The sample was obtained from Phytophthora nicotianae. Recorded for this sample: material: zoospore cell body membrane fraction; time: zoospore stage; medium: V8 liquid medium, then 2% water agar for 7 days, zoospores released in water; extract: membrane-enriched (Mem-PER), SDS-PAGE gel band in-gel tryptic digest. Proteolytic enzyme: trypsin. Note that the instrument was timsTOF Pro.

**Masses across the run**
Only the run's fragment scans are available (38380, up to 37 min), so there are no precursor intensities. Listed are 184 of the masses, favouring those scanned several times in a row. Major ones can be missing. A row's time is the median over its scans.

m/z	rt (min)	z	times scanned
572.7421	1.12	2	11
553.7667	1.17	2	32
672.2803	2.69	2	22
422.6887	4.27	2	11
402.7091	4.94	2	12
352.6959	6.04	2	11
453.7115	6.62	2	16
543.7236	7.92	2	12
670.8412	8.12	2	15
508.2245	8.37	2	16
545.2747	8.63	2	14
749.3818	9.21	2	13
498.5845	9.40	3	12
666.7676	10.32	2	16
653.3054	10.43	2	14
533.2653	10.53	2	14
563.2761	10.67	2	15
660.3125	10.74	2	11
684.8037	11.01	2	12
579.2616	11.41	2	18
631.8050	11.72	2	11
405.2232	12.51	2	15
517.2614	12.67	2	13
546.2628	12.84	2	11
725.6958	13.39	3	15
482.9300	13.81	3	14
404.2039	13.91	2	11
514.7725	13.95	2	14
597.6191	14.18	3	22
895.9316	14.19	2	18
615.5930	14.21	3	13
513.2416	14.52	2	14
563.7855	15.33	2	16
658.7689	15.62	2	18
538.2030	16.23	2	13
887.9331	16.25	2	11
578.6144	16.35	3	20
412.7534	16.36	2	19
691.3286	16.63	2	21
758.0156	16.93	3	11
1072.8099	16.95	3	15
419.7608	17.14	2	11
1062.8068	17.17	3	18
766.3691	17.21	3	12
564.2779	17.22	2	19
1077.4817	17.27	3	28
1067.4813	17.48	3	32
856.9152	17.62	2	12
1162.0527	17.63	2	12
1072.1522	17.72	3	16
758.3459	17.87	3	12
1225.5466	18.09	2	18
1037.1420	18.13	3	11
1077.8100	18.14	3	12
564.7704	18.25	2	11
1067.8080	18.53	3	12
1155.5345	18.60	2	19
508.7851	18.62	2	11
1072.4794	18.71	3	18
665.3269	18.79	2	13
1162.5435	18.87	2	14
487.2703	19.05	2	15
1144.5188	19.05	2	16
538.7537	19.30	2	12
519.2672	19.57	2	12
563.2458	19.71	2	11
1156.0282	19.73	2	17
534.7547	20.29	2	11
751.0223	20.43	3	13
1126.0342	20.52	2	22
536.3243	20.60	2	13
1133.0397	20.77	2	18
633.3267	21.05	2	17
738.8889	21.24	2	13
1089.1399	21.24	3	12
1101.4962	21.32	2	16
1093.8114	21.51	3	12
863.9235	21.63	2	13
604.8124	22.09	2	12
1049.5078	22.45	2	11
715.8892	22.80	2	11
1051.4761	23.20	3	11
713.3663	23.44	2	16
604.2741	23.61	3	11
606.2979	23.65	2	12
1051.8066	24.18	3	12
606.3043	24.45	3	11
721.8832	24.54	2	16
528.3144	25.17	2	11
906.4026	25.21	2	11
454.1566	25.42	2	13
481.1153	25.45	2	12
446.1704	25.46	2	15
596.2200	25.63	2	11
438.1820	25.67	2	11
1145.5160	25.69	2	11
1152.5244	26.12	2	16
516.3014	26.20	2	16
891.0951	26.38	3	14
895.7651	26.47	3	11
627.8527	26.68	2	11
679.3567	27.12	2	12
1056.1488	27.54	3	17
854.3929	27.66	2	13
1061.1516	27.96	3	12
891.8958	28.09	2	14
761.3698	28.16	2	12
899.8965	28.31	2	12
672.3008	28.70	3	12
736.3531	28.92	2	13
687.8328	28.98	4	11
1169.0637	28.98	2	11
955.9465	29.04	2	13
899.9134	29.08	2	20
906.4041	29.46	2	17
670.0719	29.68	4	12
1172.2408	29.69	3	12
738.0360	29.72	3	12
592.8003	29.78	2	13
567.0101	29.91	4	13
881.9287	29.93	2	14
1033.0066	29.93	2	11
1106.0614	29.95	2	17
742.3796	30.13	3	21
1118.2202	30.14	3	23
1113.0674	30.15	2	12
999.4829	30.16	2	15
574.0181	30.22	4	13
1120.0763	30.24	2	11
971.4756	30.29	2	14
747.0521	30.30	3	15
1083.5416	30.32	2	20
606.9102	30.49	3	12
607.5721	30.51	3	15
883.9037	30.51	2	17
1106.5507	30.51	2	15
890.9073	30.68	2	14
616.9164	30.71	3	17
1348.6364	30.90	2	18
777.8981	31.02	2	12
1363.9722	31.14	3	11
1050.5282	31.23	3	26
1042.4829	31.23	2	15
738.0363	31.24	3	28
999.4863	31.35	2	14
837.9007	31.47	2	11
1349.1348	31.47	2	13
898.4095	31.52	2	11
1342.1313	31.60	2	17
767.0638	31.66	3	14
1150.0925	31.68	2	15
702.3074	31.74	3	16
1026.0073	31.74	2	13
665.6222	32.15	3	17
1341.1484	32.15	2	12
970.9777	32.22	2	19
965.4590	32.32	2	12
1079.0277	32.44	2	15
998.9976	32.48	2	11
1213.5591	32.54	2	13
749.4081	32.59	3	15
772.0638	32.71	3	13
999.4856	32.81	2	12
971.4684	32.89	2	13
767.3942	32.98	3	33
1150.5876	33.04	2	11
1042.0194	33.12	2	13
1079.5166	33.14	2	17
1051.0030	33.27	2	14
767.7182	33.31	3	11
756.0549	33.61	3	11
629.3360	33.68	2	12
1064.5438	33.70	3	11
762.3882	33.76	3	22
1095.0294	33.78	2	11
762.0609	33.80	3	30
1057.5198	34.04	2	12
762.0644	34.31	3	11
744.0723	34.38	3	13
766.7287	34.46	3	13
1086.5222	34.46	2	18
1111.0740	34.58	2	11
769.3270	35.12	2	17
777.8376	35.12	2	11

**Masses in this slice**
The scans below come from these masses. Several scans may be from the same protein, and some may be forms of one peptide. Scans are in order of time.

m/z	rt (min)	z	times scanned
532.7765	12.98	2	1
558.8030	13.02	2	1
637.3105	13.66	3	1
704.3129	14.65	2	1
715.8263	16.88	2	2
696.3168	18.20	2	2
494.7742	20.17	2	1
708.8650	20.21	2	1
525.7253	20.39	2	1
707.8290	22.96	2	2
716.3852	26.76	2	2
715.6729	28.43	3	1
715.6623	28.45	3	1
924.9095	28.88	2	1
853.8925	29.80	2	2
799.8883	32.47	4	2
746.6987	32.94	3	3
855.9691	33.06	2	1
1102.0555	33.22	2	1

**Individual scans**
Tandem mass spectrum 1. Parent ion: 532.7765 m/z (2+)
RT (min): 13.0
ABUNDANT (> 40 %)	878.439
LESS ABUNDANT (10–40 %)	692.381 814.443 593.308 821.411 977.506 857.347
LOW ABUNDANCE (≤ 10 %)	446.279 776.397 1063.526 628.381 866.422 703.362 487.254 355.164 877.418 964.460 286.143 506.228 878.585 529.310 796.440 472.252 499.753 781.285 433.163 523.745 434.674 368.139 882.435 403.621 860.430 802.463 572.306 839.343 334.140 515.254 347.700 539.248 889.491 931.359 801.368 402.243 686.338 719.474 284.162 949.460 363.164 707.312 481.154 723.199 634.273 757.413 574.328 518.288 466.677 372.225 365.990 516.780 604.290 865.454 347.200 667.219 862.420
Fragment matches: y(8) (878.439), y(6) (692.381), y(8)-CH4SO (814.443), y(5) (593.308), y(7) (821.411), y(9) (977.506), y(4) (446.279), y(6)-CH4SO (628.381), b(4)-H2O (355.164), y(5)-CH4SO (529.310), y(8)-H2O (860.430), b(8)-H2O (801.368)
Interpretation: SVGEVM(+15.99)SIAR
Confidence: 0.99

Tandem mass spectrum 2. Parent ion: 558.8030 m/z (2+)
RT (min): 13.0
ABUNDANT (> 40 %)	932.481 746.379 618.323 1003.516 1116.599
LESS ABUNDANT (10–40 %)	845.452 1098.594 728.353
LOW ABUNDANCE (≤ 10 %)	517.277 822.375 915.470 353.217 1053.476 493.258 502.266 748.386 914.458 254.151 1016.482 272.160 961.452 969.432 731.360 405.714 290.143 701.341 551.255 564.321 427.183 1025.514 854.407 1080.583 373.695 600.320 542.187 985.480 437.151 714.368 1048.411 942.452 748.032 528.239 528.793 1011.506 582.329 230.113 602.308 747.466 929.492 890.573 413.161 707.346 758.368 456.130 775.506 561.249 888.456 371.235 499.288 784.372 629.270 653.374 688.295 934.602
Fragment matches: y(8) (932.481), y(6) (746.379), y(5) (618.323), y(9) (1003.516), p (1116.599), y(7) (845.452), y(4) (517.277), y(8)-NH3 (915.470), b(4)-H2O (353.217), y(9)-H2O(2+) (493.258), y(9)(2+) (502.266), y(8)-H2O (914.458), b(3)-H2O (254.151), b(3) (272.160), y(2) (290.143), y(6)(2+) (373.695), y(5)-H2O (600.320), b(7) (714.368), b(6)-H2O (582.329), int. QT (230.113), b(4) (371.235), b(5) (499.288)
Interpretation: IASVQTNIDR
Confidence: 0.99

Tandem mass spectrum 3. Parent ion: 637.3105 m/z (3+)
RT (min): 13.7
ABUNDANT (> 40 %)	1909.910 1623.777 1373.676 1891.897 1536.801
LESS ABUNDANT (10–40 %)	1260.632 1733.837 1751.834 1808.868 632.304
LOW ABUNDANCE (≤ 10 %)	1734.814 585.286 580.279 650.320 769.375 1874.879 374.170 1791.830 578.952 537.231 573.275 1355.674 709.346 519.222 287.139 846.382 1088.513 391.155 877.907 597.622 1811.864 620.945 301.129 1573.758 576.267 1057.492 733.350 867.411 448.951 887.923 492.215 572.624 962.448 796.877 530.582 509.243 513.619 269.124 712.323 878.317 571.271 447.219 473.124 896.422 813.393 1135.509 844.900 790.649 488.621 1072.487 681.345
Fragment matches: p (1909.910), y(15) (1623.777), y(13) (1373.676), y(16)-H2O (1733.837), y(16) (1751.834), y(17) (1808.868), b(6)-H2O (632.304), y(16)-NH3 (1734.814), y(11)(2+) (580.279), b(6) (650.320), b(4) (374.170), y(17)-NH3 (1791.830), b(5) (537.231), y(13)-H2O (1355.674), y(7) (709.346), b(5)-H2O (519.222), b(3) (287.139), y(10) (1088.513), b(15)-H2O (1573.758), b(7)-H2O (733.350), y(16)-H2O(2+) (867.411), b(3)-H2O (269.124), y(11)-H2O(2+) (571.271), y(17)-NH3(2+) (896.422), b(16)-H2O(2+) (844.900)
Interpretation: TGQSYITAQNHGYAVDGK
Confidence: 0.99

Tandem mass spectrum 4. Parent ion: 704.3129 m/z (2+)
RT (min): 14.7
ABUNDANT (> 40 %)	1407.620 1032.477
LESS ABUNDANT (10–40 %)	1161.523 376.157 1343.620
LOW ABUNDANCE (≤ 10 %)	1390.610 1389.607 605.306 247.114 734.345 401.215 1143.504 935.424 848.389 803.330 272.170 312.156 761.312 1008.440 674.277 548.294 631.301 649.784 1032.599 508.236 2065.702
Fragment matches: p (1407.620), y(9) (1032.477), y(10) (1161.523), b(3) (376.157), y(5) (605.306), b(2) (247.114), y(6) (734.345), y(3) (401.215), y(10)-H2O (1143.504), y(8) (935.424), y(7) (848.389), b(7) (803.330), y(2) (272.170), b(3)-CH4SO (312.156), b(6) (674.277), y(9)-NH3(2+) (508.236)
Interpretation: M(+15.99)VEPSNEGFEPR
Confidence: 0.99

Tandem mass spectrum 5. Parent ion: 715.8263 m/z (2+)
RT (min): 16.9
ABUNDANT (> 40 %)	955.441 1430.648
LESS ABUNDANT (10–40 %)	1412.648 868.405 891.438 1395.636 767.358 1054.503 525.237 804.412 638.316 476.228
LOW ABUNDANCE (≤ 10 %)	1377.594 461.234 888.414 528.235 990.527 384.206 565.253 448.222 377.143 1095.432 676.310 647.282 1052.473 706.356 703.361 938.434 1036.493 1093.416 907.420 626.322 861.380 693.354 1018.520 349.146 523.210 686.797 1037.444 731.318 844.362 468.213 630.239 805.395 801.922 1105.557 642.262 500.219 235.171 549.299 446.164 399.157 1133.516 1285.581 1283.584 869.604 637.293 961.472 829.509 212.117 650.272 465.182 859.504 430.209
Fragment matches: y(9) (955.441), p (1430.648), y(8) (868.405), y(9)-CH4SO (891.438), y(7) (767.358), y(10) (1054.503), y(5) (525.237), y(8)-CH4SO (804.412), y(6) (638.316), y(5)-CH4SO (461.234), b(8)-H2O (888.414), b(3) (377.143), y(7)-CH4SO (703.361), y(10)-H2O (1036.493), a(3) (349.146), y(4) (468.213), y(12) (1283.584)
Interpretation: FDNVSTEIGSSM(+15.99)K
Confidence: 0.99

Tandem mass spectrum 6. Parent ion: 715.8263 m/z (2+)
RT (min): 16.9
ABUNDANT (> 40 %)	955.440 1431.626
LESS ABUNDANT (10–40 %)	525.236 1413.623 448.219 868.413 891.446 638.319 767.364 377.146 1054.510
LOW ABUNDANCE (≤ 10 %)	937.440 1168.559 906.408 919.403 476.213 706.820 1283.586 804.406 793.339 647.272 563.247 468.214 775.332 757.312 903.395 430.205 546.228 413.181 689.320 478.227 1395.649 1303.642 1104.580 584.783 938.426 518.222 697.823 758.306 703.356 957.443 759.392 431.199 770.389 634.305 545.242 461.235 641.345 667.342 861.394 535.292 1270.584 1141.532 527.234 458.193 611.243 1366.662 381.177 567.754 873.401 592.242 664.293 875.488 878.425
The same precursor as scan 5 and at about the same time. The peaks in common include scan 5's y(4), y(5), y(6), y(7), y(8), y(9), y(10) and y(12).
Fragment matches: y(9) (955.440), y(5) (525.236), a(4) (448.219), y(8) (868.413), y(9)-CH4SO (891.446), y(6) (638.319), y(7) (767.364), b(3) (377.146), y(10) (1054.510), y(9)-H2O (937.440), y(11) (1168.559), b(8) (906.408), b(4) (476.213), p-H2O(2+) (706.820), y(12) (1283.586), b(7) (793.339), b(6)-NH3 (647.272), b(5) (563.247), y(4) (468.214), b(7)-H2O (775.332), b(5)-NH3 (546.228), y(9)(2+) (478.227), y(11)(2+) (584.783), y(9)-NH3 (938.426), b(5)-H2O (545.242), y(5)-CH4SO (461.235), y(3) (381.177), b(6) (664.293), a(8) (878.425)
Interpretation: FDNVSTEIGSSM(+15.99)K
Confidence: 0.99

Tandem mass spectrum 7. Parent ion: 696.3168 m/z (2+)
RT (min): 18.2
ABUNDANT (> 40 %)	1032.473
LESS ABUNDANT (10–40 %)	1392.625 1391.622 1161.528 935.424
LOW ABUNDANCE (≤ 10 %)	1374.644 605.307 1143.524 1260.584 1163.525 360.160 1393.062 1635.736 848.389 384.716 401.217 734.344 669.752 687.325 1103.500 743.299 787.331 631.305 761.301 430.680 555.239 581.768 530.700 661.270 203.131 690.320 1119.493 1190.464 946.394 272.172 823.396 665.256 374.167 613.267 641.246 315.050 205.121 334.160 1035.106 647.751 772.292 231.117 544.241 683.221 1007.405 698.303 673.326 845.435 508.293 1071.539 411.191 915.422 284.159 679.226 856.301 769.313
Compared with scan 4, the neutral mass is about 15.99 Da lighter. Recurring here: scan 4's y(2), y(3), y(5), y(6), y(7), y(8), y(9) and y(10). Moved by the same mass: that scan's b(2) to 231.117, b(3) to 360.160, b(7) to 787.331.
Fragment matches: y(9) (1032.473), p iso1 (1392.625), p (1391.622), y(10) (1161.528), y(8) (935.424), y(5) (605.307), y(10)-H2O (1143.524), y(11) (1260.584), b(3) (360.160), y(7) (848.389), y(3) (401.217), y(6) (734.344), p-H2O(2+) (687.325), b(7) (787.331), y(2) (272.172), b(2) (231.117), b(5) (544.241), b(7)-H2O (769.313)
Interpretation: MVEPSNEGFEPR
Confidence: 0.99

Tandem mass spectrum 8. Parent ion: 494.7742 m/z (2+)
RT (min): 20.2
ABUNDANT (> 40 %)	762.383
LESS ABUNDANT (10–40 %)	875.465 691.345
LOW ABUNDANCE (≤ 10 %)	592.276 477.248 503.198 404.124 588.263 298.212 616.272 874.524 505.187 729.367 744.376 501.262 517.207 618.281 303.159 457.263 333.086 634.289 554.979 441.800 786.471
Fragment matches: y(7) (762.383), y(8) (875.465), y(6) (691.345), y(5) (592.276), y(4) (477.248), b(3) (298.212), b(7) (729.367), y(7)-H2O (744.376), int. DC(+57.02)G (333.086)
Interpretation: ILAVDC(+57.02)GIK
Confidence: 0.99

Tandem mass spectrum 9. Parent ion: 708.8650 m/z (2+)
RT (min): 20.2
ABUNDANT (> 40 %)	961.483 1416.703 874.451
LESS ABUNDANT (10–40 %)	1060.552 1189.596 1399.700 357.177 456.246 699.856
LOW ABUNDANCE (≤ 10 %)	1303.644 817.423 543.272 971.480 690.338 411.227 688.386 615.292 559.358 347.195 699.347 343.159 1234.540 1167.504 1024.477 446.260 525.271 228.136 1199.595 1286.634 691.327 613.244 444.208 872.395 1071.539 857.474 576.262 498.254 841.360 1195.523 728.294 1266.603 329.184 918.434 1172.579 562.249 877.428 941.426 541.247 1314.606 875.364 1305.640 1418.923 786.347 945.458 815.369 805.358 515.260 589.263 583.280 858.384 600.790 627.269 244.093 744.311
Fragment matches: y(9) (961.483), y(8) (874.451), y(10) (1060.552), y(11) (1189.596), b(3) (357.177), b(4) (456.246), p-H2O(2+) (699.856), y(12) (1303.644), y(7) (817.423), b(5) (543.272), b(9) (971.480), y(6) (688.386), y(3) (347.195), int. NEV (343.159), y(4) (446.260), b(5)-H2O (525.271), b(2) (228.136), b(11) (1199.595), b(8)-NH3 (841.360), a(3) (329.184), y(11)-NH3 (1172.579), b(6)-NH3 (583.280), b(8) (858.384), int. NE (244.093)
Interpretation: LNEVSGEEIVEAK
Confidence: 0.99

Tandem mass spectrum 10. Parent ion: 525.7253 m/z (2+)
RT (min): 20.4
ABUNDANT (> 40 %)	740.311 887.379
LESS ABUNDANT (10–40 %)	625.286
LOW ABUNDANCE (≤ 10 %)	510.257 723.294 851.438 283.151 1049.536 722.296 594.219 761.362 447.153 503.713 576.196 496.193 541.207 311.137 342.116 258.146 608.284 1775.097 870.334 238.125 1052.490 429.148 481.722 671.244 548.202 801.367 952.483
Fragment matches: y(6) (740.311), y(7) (887.379), y(5) (625.286), y(4) (510.257), y(6)-H2O (722.296), b(2) (311.137), y(2)-H2O (258.146)
Interpretation: YFDDFSEK
Confidence: 0.99

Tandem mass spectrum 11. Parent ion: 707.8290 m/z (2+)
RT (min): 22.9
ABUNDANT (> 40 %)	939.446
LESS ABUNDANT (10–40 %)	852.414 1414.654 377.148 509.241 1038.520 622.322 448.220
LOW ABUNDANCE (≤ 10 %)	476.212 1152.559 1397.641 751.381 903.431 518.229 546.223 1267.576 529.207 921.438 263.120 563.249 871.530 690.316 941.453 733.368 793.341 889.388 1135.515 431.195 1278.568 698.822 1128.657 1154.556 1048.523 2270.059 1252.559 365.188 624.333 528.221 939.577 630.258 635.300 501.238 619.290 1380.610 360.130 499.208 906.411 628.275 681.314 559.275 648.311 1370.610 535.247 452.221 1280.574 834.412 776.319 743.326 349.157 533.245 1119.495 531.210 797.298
Against scan 5, the neutral mass is about 15.99 Da lighter. Shared peaks include scan 5's b(3). Moved by the same mass: that scan's y(4) to 452.221, y(5) to 509.241, y(6) to 622.322, y(8) to 852.414, y(9) to 939.446.
Fragment matches: y(9) (939.446), y(8) (852.414), p (1414.654), b(3) (377.148), y(5) (509.241), y(10) (1038.520), y(6) (622.322), a(4) (448.220), b(4) (476.212), y(11) (1152.559), b(5)-NH3 (546.223), y(12) (1267.576), y(9)-H2O (921.438), b(5) (563.249), y(7)-H2O (733.368), b(7) (793.341), b(8)-NH3 (889.388), y(11)-NH3 (1135.515), p-H2O(2+) (698.822), y(3) (365.188), b(8) (906.411), y(4) (452.221), y(8)-H2O (834.412), b(7)-NH3 (776.319), a(3) (349.157), b(11)-H2O (1119.495)
Interpretation: FDNVSTEIGSSMK
Confidence: 0.99

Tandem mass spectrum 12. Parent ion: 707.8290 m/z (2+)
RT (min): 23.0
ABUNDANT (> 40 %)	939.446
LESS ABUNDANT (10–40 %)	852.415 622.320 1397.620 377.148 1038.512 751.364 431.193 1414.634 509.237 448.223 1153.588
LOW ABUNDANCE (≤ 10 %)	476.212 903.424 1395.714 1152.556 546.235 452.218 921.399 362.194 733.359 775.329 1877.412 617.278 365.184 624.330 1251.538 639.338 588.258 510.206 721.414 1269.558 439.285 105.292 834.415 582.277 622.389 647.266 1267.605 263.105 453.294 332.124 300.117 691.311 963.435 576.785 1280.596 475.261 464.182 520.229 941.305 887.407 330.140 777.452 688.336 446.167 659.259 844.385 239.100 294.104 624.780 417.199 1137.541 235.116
The same precursor as scan 11 and at about the same time. The peaks in common include that scan's y(3), y(4), y(5), y(6), y(8), y(9), y(10) and y(11).
Fragment matches: y(9) (939.446), y(8) (852.415), y(6) (622.320), b(3) (377.148), y(10) (1038.512), y(7) (751.364), y(5) (509.237), b(4) (476.212), y(11) (1152.556), y(4) (452.218), y(7)-H2O (733.359), b(7)-H2O (775.329), y(3) (365.184), b(12)-NH3 (1251.538), y(8)-H2O (834.415), b(6)-NH3 (647.266), y(12) (1267.605), b(2) (263.105), b(9) (963.435), y(11)(2+) (576.785), int. VSTE (417.199)
Interpretation: FDNVSTEIGSSMK
Confidence: 0.99

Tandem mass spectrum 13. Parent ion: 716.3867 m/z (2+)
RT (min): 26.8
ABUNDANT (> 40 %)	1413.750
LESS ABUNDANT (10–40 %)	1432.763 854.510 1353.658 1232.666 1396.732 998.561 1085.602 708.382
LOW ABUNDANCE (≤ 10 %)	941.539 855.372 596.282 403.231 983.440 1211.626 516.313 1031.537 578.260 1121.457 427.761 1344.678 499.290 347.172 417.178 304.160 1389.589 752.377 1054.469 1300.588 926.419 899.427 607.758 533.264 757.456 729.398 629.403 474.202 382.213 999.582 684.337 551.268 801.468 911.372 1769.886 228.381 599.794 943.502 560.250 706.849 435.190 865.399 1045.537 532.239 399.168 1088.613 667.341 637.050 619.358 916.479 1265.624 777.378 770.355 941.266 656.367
Fragment matches: y(7) (854.510), y(11) (1232.666), y(9) (998.561), y(10) (1085.602), y(8) (941.539), y(3) (403.231), y(4) (516.313), b(6) (578.260), y(7)(2+) (427.761), y(4)-NH3 (499.290), b(3) (347.172), b(4)-NH3 (417.178), y(2) (304.160), b(9)-NH3 (899.427), y(6) (757.456), y(5) (629.403), b(5)-NH3 (474.202), b(6)-H2O (560.250)
Interpretation: QAFSGSPQILVER
Confidence: 0.99

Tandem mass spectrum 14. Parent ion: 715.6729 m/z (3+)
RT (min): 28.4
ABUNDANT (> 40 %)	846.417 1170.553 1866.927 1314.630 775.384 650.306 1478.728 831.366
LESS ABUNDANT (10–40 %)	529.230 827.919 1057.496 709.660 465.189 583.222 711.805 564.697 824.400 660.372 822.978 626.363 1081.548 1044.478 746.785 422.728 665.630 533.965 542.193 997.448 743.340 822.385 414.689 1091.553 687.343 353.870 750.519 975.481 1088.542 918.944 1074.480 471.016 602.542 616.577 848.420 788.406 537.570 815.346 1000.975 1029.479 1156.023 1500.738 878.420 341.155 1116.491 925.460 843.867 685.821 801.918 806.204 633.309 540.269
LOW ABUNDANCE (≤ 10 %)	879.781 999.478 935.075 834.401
Fragment matches: y(8) (846.417), b(9) (1170.553), y(12) (1314.630), y(7) (775.384), b(10)(2+) (650.306), b(6) (831.366), b(8)(2+) (529.230), p-H2O(3+) (709.660), b(12)(2+) (743.340), y(9) (975.481), y(10) (1088.542), b(11)(2+) (685.821), int. PELEA (540.269), y(17)(2+) (999.478)
Interpretation: FYKDNYPELEADAEAEIK
Confidence: 0.90

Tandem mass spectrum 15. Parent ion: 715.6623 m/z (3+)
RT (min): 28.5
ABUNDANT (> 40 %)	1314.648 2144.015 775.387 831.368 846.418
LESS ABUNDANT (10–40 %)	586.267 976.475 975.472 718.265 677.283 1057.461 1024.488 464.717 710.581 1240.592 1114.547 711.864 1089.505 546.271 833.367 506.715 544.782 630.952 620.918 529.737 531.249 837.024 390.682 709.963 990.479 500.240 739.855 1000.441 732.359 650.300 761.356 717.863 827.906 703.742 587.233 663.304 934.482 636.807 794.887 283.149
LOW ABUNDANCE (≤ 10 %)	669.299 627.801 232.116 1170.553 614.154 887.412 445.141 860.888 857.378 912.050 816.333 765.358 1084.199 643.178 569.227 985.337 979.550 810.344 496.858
Same precursor as scan 14 and at about the same time. The peaks in common include that scan's b(6), b(9), b(10)(2+), y(7), y(8), y(9) and y(12).
Fragment matches: y(12) (1314.648), y(7) (775.387), b(6) (831.368), y(8) (846.418), y(9) iso1 (976.475), y(9) (975.472), b(8) (1057.461), b(7)(2+) (464.717), y(10)(2+) (544.782), y(17)-H2O(2+) (990.479), b(10)(2+) (650.300), a(2) (283.149), b(9) (1170.553)
Interpretation: FYKDNYPELEADAEAEIK
Confidence: 0.90

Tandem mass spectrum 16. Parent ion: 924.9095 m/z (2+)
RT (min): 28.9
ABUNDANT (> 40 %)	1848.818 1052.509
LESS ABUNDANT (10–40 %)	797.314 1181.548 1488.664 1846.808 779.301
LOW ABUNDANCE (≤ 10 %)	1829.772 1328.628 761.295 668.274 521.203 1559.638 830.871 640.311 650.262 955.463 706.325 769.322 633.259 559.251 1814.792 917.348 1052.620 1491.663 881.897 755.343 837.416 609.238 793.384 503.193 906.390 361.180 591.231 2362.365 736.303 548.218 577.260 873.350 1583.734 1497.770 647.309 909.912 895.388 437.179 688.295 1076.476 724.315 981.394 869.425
Fragment matches: p (1848.818), y(9) (1052.509), b(7) (797.314), y(10) (1181.548), y(12) (1488.664), b(7)-H2O (779.301), y(11) (1328.628), b(6) (668.274), b(5) (521.203), y(14)(2+) (830.871), y(5) (640.311), b(6)-H2O (650.262), y(8) (955.463), a(7) (769.322), y(6) (755.343), b(5)-H2O (503.193), y(12)-NH3(2+) (736.303), b(10)-H2O (1076.476), b(9) (981.394)
Interpretation: STTAC(+57.02)FEPSLDYC(+57.02)VAK
Confidence: 0.99

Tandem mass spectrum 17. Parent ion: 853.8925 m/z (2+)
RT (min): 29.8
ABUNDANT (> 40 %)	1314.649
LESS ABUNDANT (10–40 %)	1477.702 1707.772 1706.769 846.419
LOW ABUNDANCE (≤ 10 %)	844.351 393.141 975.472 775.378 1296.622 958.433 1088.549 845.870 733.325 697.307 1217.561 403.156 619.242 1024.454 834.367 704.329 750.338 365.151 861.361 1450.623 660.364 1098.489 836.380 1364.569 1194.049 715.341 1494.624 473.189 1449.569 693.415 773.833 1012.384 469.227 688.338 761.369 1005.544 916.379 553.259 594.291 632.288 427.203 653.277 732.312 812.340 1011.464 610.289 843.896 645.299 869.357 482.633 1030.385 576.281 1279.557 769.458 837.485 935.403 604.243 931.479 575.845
Compared with scan 15, this peptide measures about 438.19 Da lighter. Recurring here: scan 15's y(7), y(8), y(9) and y(12).
Fragment matches: y(12) (1314.649), y(13) (1477.702), p iso1 (1707.772), p (1706.769), y(8) (846.419), b(7)-NH3 (844.351), b(3) (393.141), y(9) (975.472), y(7) (775.378), y(12)-H2O (1296.622), y(9)-NH3 (958.433), y(10) (1088.549), b(5) (619.242), a(6) (704.329), a(3) (365.151), b(7) (861.361), y(6) (660.364), int. PELE (469.227), b(6) (732.312), b(9)-NH3 (1030.385)
Interpretation: DNYPELEADAEAEIK
Confidence: 0.99

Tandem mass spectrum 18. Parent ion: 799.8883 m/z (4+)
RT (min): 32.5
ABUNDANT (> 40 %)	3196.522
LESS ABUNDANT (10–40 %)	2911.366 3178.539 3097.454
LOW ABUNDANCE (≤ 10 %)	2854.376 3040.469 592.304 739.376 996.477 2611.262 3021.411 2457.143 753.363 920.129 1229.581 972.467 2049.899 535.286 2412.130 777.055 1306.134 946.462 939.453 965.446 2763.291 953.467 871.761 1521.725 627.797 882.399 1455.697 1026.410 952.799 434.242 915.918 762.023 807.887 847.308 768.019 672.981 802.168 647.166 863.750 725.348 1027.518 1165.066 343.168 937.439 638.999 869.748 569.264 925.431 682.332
Fragment matches: p (3196.522), y(28) (2911.366), y(30) (3097.454), y(27) (2854.376), y(29) (3040.469), y(6) (592.304), y(7) (739.376), y(10) (996.477), b(22)(3+) (753.363), b(24)(2+) (1229.581), b(18)(2+) (972.467), y(5) (535.286), y(23) (2412.130), b(23)(3+) (777.055), y(9) (939.453), b(27) (2763.291), y(4) (434.242), b(17)(2+) (915.918), y(16)-H2O(2+) (807.887), b(10) (1027.518), b(23)(2+) (1165.066), b(4) (343.168), b(6)-H2O (569.264)
Interpretation: VGEGPFPTELHDEVGEHLGTVGAEFGTTTGR
Confidence: 0.99

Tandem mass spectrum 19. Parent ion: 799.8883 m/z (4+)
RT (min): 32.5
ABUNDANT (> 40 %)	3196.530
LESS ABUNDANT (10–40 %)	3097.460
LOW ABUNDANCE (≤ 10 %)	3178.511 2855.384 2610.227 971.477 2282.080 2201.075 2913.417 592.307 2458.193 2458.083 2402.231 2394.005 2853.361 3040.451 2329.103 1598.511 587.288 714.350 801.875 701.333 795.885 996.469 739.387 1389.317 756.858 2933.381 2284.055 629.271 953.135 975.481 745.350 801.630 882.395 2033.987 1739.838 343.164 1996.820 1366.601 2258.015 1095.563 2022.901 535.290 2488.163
Same precursor as scan 18 and at about the same time. The peaks in common include scan 18's b(4), y(5), y(6), y(7), y(10), y(29) and y(30).
Fragment matches: p (3196.530), y(30) (3097.460), y(25) (2610.227), b(21) (2201.075), y(6) (592.307), b(24) (2458.193), y(29) (3040.451), b(23) (2329.103), b(6) (587.288), b(20)(3+) (701.333), y(10) (996.469), y(7) (739.387), b(14)-H2O(2+) (745.350), b(4) (343.164), y(11) (1095.563), y(5) (535.290)
Interpretation: VGEGPFPTELHDEVGEHLGTVGAEFGTTTGR
Confidence: 0.90

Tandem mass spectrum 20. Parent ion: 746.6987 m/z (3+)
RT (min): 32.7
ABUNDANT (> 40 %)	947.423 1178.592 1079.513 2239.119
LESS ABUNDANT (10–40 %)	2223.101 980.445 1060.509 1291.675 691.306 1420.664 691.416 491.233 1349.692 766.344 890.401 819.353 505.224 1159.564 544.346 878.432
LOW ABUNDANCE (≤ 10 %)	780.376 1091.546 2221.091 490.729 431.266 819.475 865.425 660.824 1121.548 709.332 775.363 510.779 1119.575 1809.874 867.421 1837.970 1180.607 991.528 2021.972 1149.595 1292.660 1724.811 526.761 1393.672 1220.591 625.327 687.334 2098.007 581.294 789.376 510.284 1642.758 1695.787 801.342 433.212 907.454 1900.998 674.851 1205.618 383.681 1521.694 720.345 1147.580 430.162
Fragment matches: y(9) (947.423), b(12) (1178.592), b(11) (1079.513), b(10) (980.445), y(10) (1060.509), b(13) (1291.675), y(6) (691.306), b(8) (766.344), y(8) (890.401), y(7) (819.353), y(5) (505.224), y(11) (1159.564), b(10)(2+) (490.729), b(9) (865.425), b(7) (709.332), b(17)(2+) (867.421), y(13)(2+) (687.334), y(7)-H2O (801.342), b(9)(2+) (433.212), b(14)(2+) (674.851), b(8)(2+) (383.681)
Interpretation: HTDGLNAGVDVVLGAQWGDEGK
Confidence: 0.99

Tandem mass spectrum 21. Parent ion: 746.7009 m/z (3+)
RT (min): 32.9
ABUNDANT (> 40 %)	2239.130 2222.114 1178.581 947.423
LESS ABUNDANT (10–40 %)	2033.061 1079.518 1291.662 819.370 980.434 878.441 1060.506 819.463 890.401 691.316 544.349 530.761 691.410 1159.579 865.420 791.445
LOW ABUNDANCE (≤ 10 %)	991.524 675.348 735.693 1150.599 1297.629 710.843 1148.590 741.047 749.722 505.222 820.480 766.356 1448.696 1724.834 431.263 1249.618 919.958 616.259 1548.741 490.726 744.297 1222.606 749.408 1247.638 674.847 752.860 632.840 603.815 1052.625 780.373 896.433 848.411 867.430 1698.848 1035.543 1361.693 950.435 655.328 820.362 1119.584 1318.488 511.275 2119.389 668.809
The same precursor as scan 20 and at about the same time. Recurring here: that scan's b(17)(2+), y(5), y(6), y(7), y(8), y(9), y(10) and y(11).
Fragment matches: b(12) (1178.581), y(9) (947.423), b(11) (1079.518), b(13) (1291.662), y(7) (819.370), b(10) (980.434), y(10) (1060.506), y(8) (890.401), y(6) (691.316), y(10)(2+) (530.761), y(11) (1159.579), b(9) (865.420), y(5) (505.222), b(8) (766.356), b(10)(2+) (490.726), b(14)(2+) (674.847), b(17)(2+) (867.430)
Interpretation: HTDGLNAGVDVVLGAQWGDEGK
Confidence: 0.90

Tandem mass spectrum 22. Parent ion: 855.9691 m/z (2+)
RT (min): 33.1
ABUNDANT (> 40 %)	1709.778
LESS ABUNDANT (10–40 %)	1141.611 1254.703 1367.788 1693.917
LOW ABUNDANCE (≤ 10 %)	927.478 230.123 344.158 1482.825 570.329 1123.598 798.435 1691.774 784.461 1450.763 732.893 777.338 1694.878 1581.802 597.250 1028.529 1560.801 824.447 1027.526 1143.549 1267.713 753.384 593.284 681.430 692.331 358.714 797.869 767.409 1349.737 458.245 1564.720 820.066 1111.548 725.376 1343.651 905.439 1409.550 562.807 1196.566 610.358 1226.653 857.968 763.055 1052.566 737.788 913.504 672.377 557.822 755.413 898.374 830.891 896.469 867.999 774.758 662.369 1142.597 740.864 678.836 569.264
Fragment matches: b(10) (1141.611), b(11) (1254.703), b(12) (1367.788), b(8) (927.478), y(3) (344.158), y(5) (570.329), b(10)-H2O (1123.598), b(7) (798.435), y(7) (784.461), b(9) (1028.529), b(10)-NH3(2+) (562.807), y(8) (913.504), y(8)-NH3 (896.469)
Interpretation: ALKEENIETILINPN
Confidence: 0.90

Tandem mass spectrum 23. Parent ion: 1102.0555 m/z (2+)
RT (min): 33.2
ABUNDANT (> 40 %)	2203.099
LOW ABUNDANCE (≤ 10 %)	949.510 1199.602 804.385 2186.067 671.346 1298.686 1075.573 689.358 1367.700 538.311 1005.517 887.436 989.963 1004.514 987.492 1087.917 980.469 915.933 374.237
Fragment matches: p (2203.099), y(9) (949.510), y(11) (1199.602), b(7) (804.385), b(6)-H2O (671.346), y(12) (1298.686), b(6) (689.358), b(12) (1367.700), b(9) iso1 (1005.517), b(8)-H2O (887.436), b(9) (1004.514), y(18)-NH3(2+) (980.469), y(4) (374.237)
Interpretation: ILDM(+15.99)TVDTVSYLNNAYVAGK
Confidence: 0.90

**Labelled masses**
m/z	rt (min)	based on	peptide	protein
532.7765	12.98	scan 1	SVGEVM(+15.99)SIAR	Carbamoyl phosphate synthase arginine-specific large chain (W2MWI7)
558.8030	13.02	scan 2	IASVQTNIDR	Carbamoyl phosphate synthase arginine-specific large chain (W2MWI7)
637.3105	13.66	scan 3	TGQSYITAQNHGYAVDGK	Carbamoyl phosphate synthase arginine-specific large chain (W2MWI7)
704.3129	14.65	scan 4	M(+15.99)VEPSNEGFEPR	Carbamoyl phosphate synthase arginine-specific large chain (W2MWI7)
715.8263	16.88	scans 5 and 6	FDNVSTEIGSSM(+15.99)K	Carbamoyl phosphate synthase arginine-specific large chain (W2MWI7)
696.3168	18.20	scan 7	MVEPSNEGFEPR	Carbamoyl phosphate synthase arginine-specific large chain (W2MWI7)
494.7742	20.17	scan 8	ILAVDC(+57.02)GIK	Carbamoyl phosphate synthase arginine-specific large chain (W2MWI7)
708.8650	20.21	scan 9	LNEVSGEEIVEAK	a variant or close relative of Carbamoyl phosphate synthase arginine-specific large chain (W2MWI7)
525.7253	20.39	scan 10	YFDDFSEK	Adenylosuccinate synthetase (W2HMI9)
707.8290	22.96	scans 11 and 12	FDNVSTEIGSSMK	Carbamoyl phosphate synthase arginine-specific large chain (W2MWI7)
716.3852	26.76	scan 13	QAFSGSPQILVER	Carbamoyl phosphate synthase arginine-specific large chain (W2MWI7)
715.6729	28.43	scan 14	FYKDNYPELEADAEAEIK	Adenylosuccinate synthetase (W2HMI9)
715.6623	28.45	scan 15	FYKDNYPELEADAEAEIK	Adenylosuccinate synthetase (W2HMI9)
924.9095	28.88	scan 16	STTAC(+57.02)FEPSLDYC(+57.02)VAK	Carbamoyl phosphate synthase arginine-specific large chain (W2MWI7)
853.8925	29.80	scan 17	DNYPELEADAEAEIK	Adenylosuccinate synthetase (W2HMI9)
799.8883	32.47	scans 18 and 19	VGEGPFPTELHDEVGEHLGTVGAEFGTTTGR	Adenylosuccinate synthetase (W2HMI9)
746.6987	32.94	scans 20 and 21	HTDGLNAGVDVVLGAQWGDEGK	Adenylosuccinate synthetase (W2HMI9)
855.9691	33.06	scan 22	ALKEENIETILINPN	Carbamoyl phosphate synthase arginine-specific large chain (W2MWI7)
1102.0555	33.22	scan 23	ILDM(+15.99)TVDTVSYLNNAYVAGK	Adenylosuccinate synthetase (W2HMI9)

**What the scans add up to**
- Scans 1, 2, 3, 4, 5, 6, 7, 8, 9, 11, 12, 13, 16 and 22: 10 peptides of Carbamoyl phosphate synthase arginine-specific large chain (L914_13927, W2MWI7) or of its close relatives.
- Scans 10, 14, 15, 17, 18, 19, 20, 21 and 23: 6 peptides of Adenylosuccinate synthetase (L915_01390, W2HMI9). These scans cover residues 117-138, 275-282, 289-306, 315-334 and 391-421 of its 554 residues.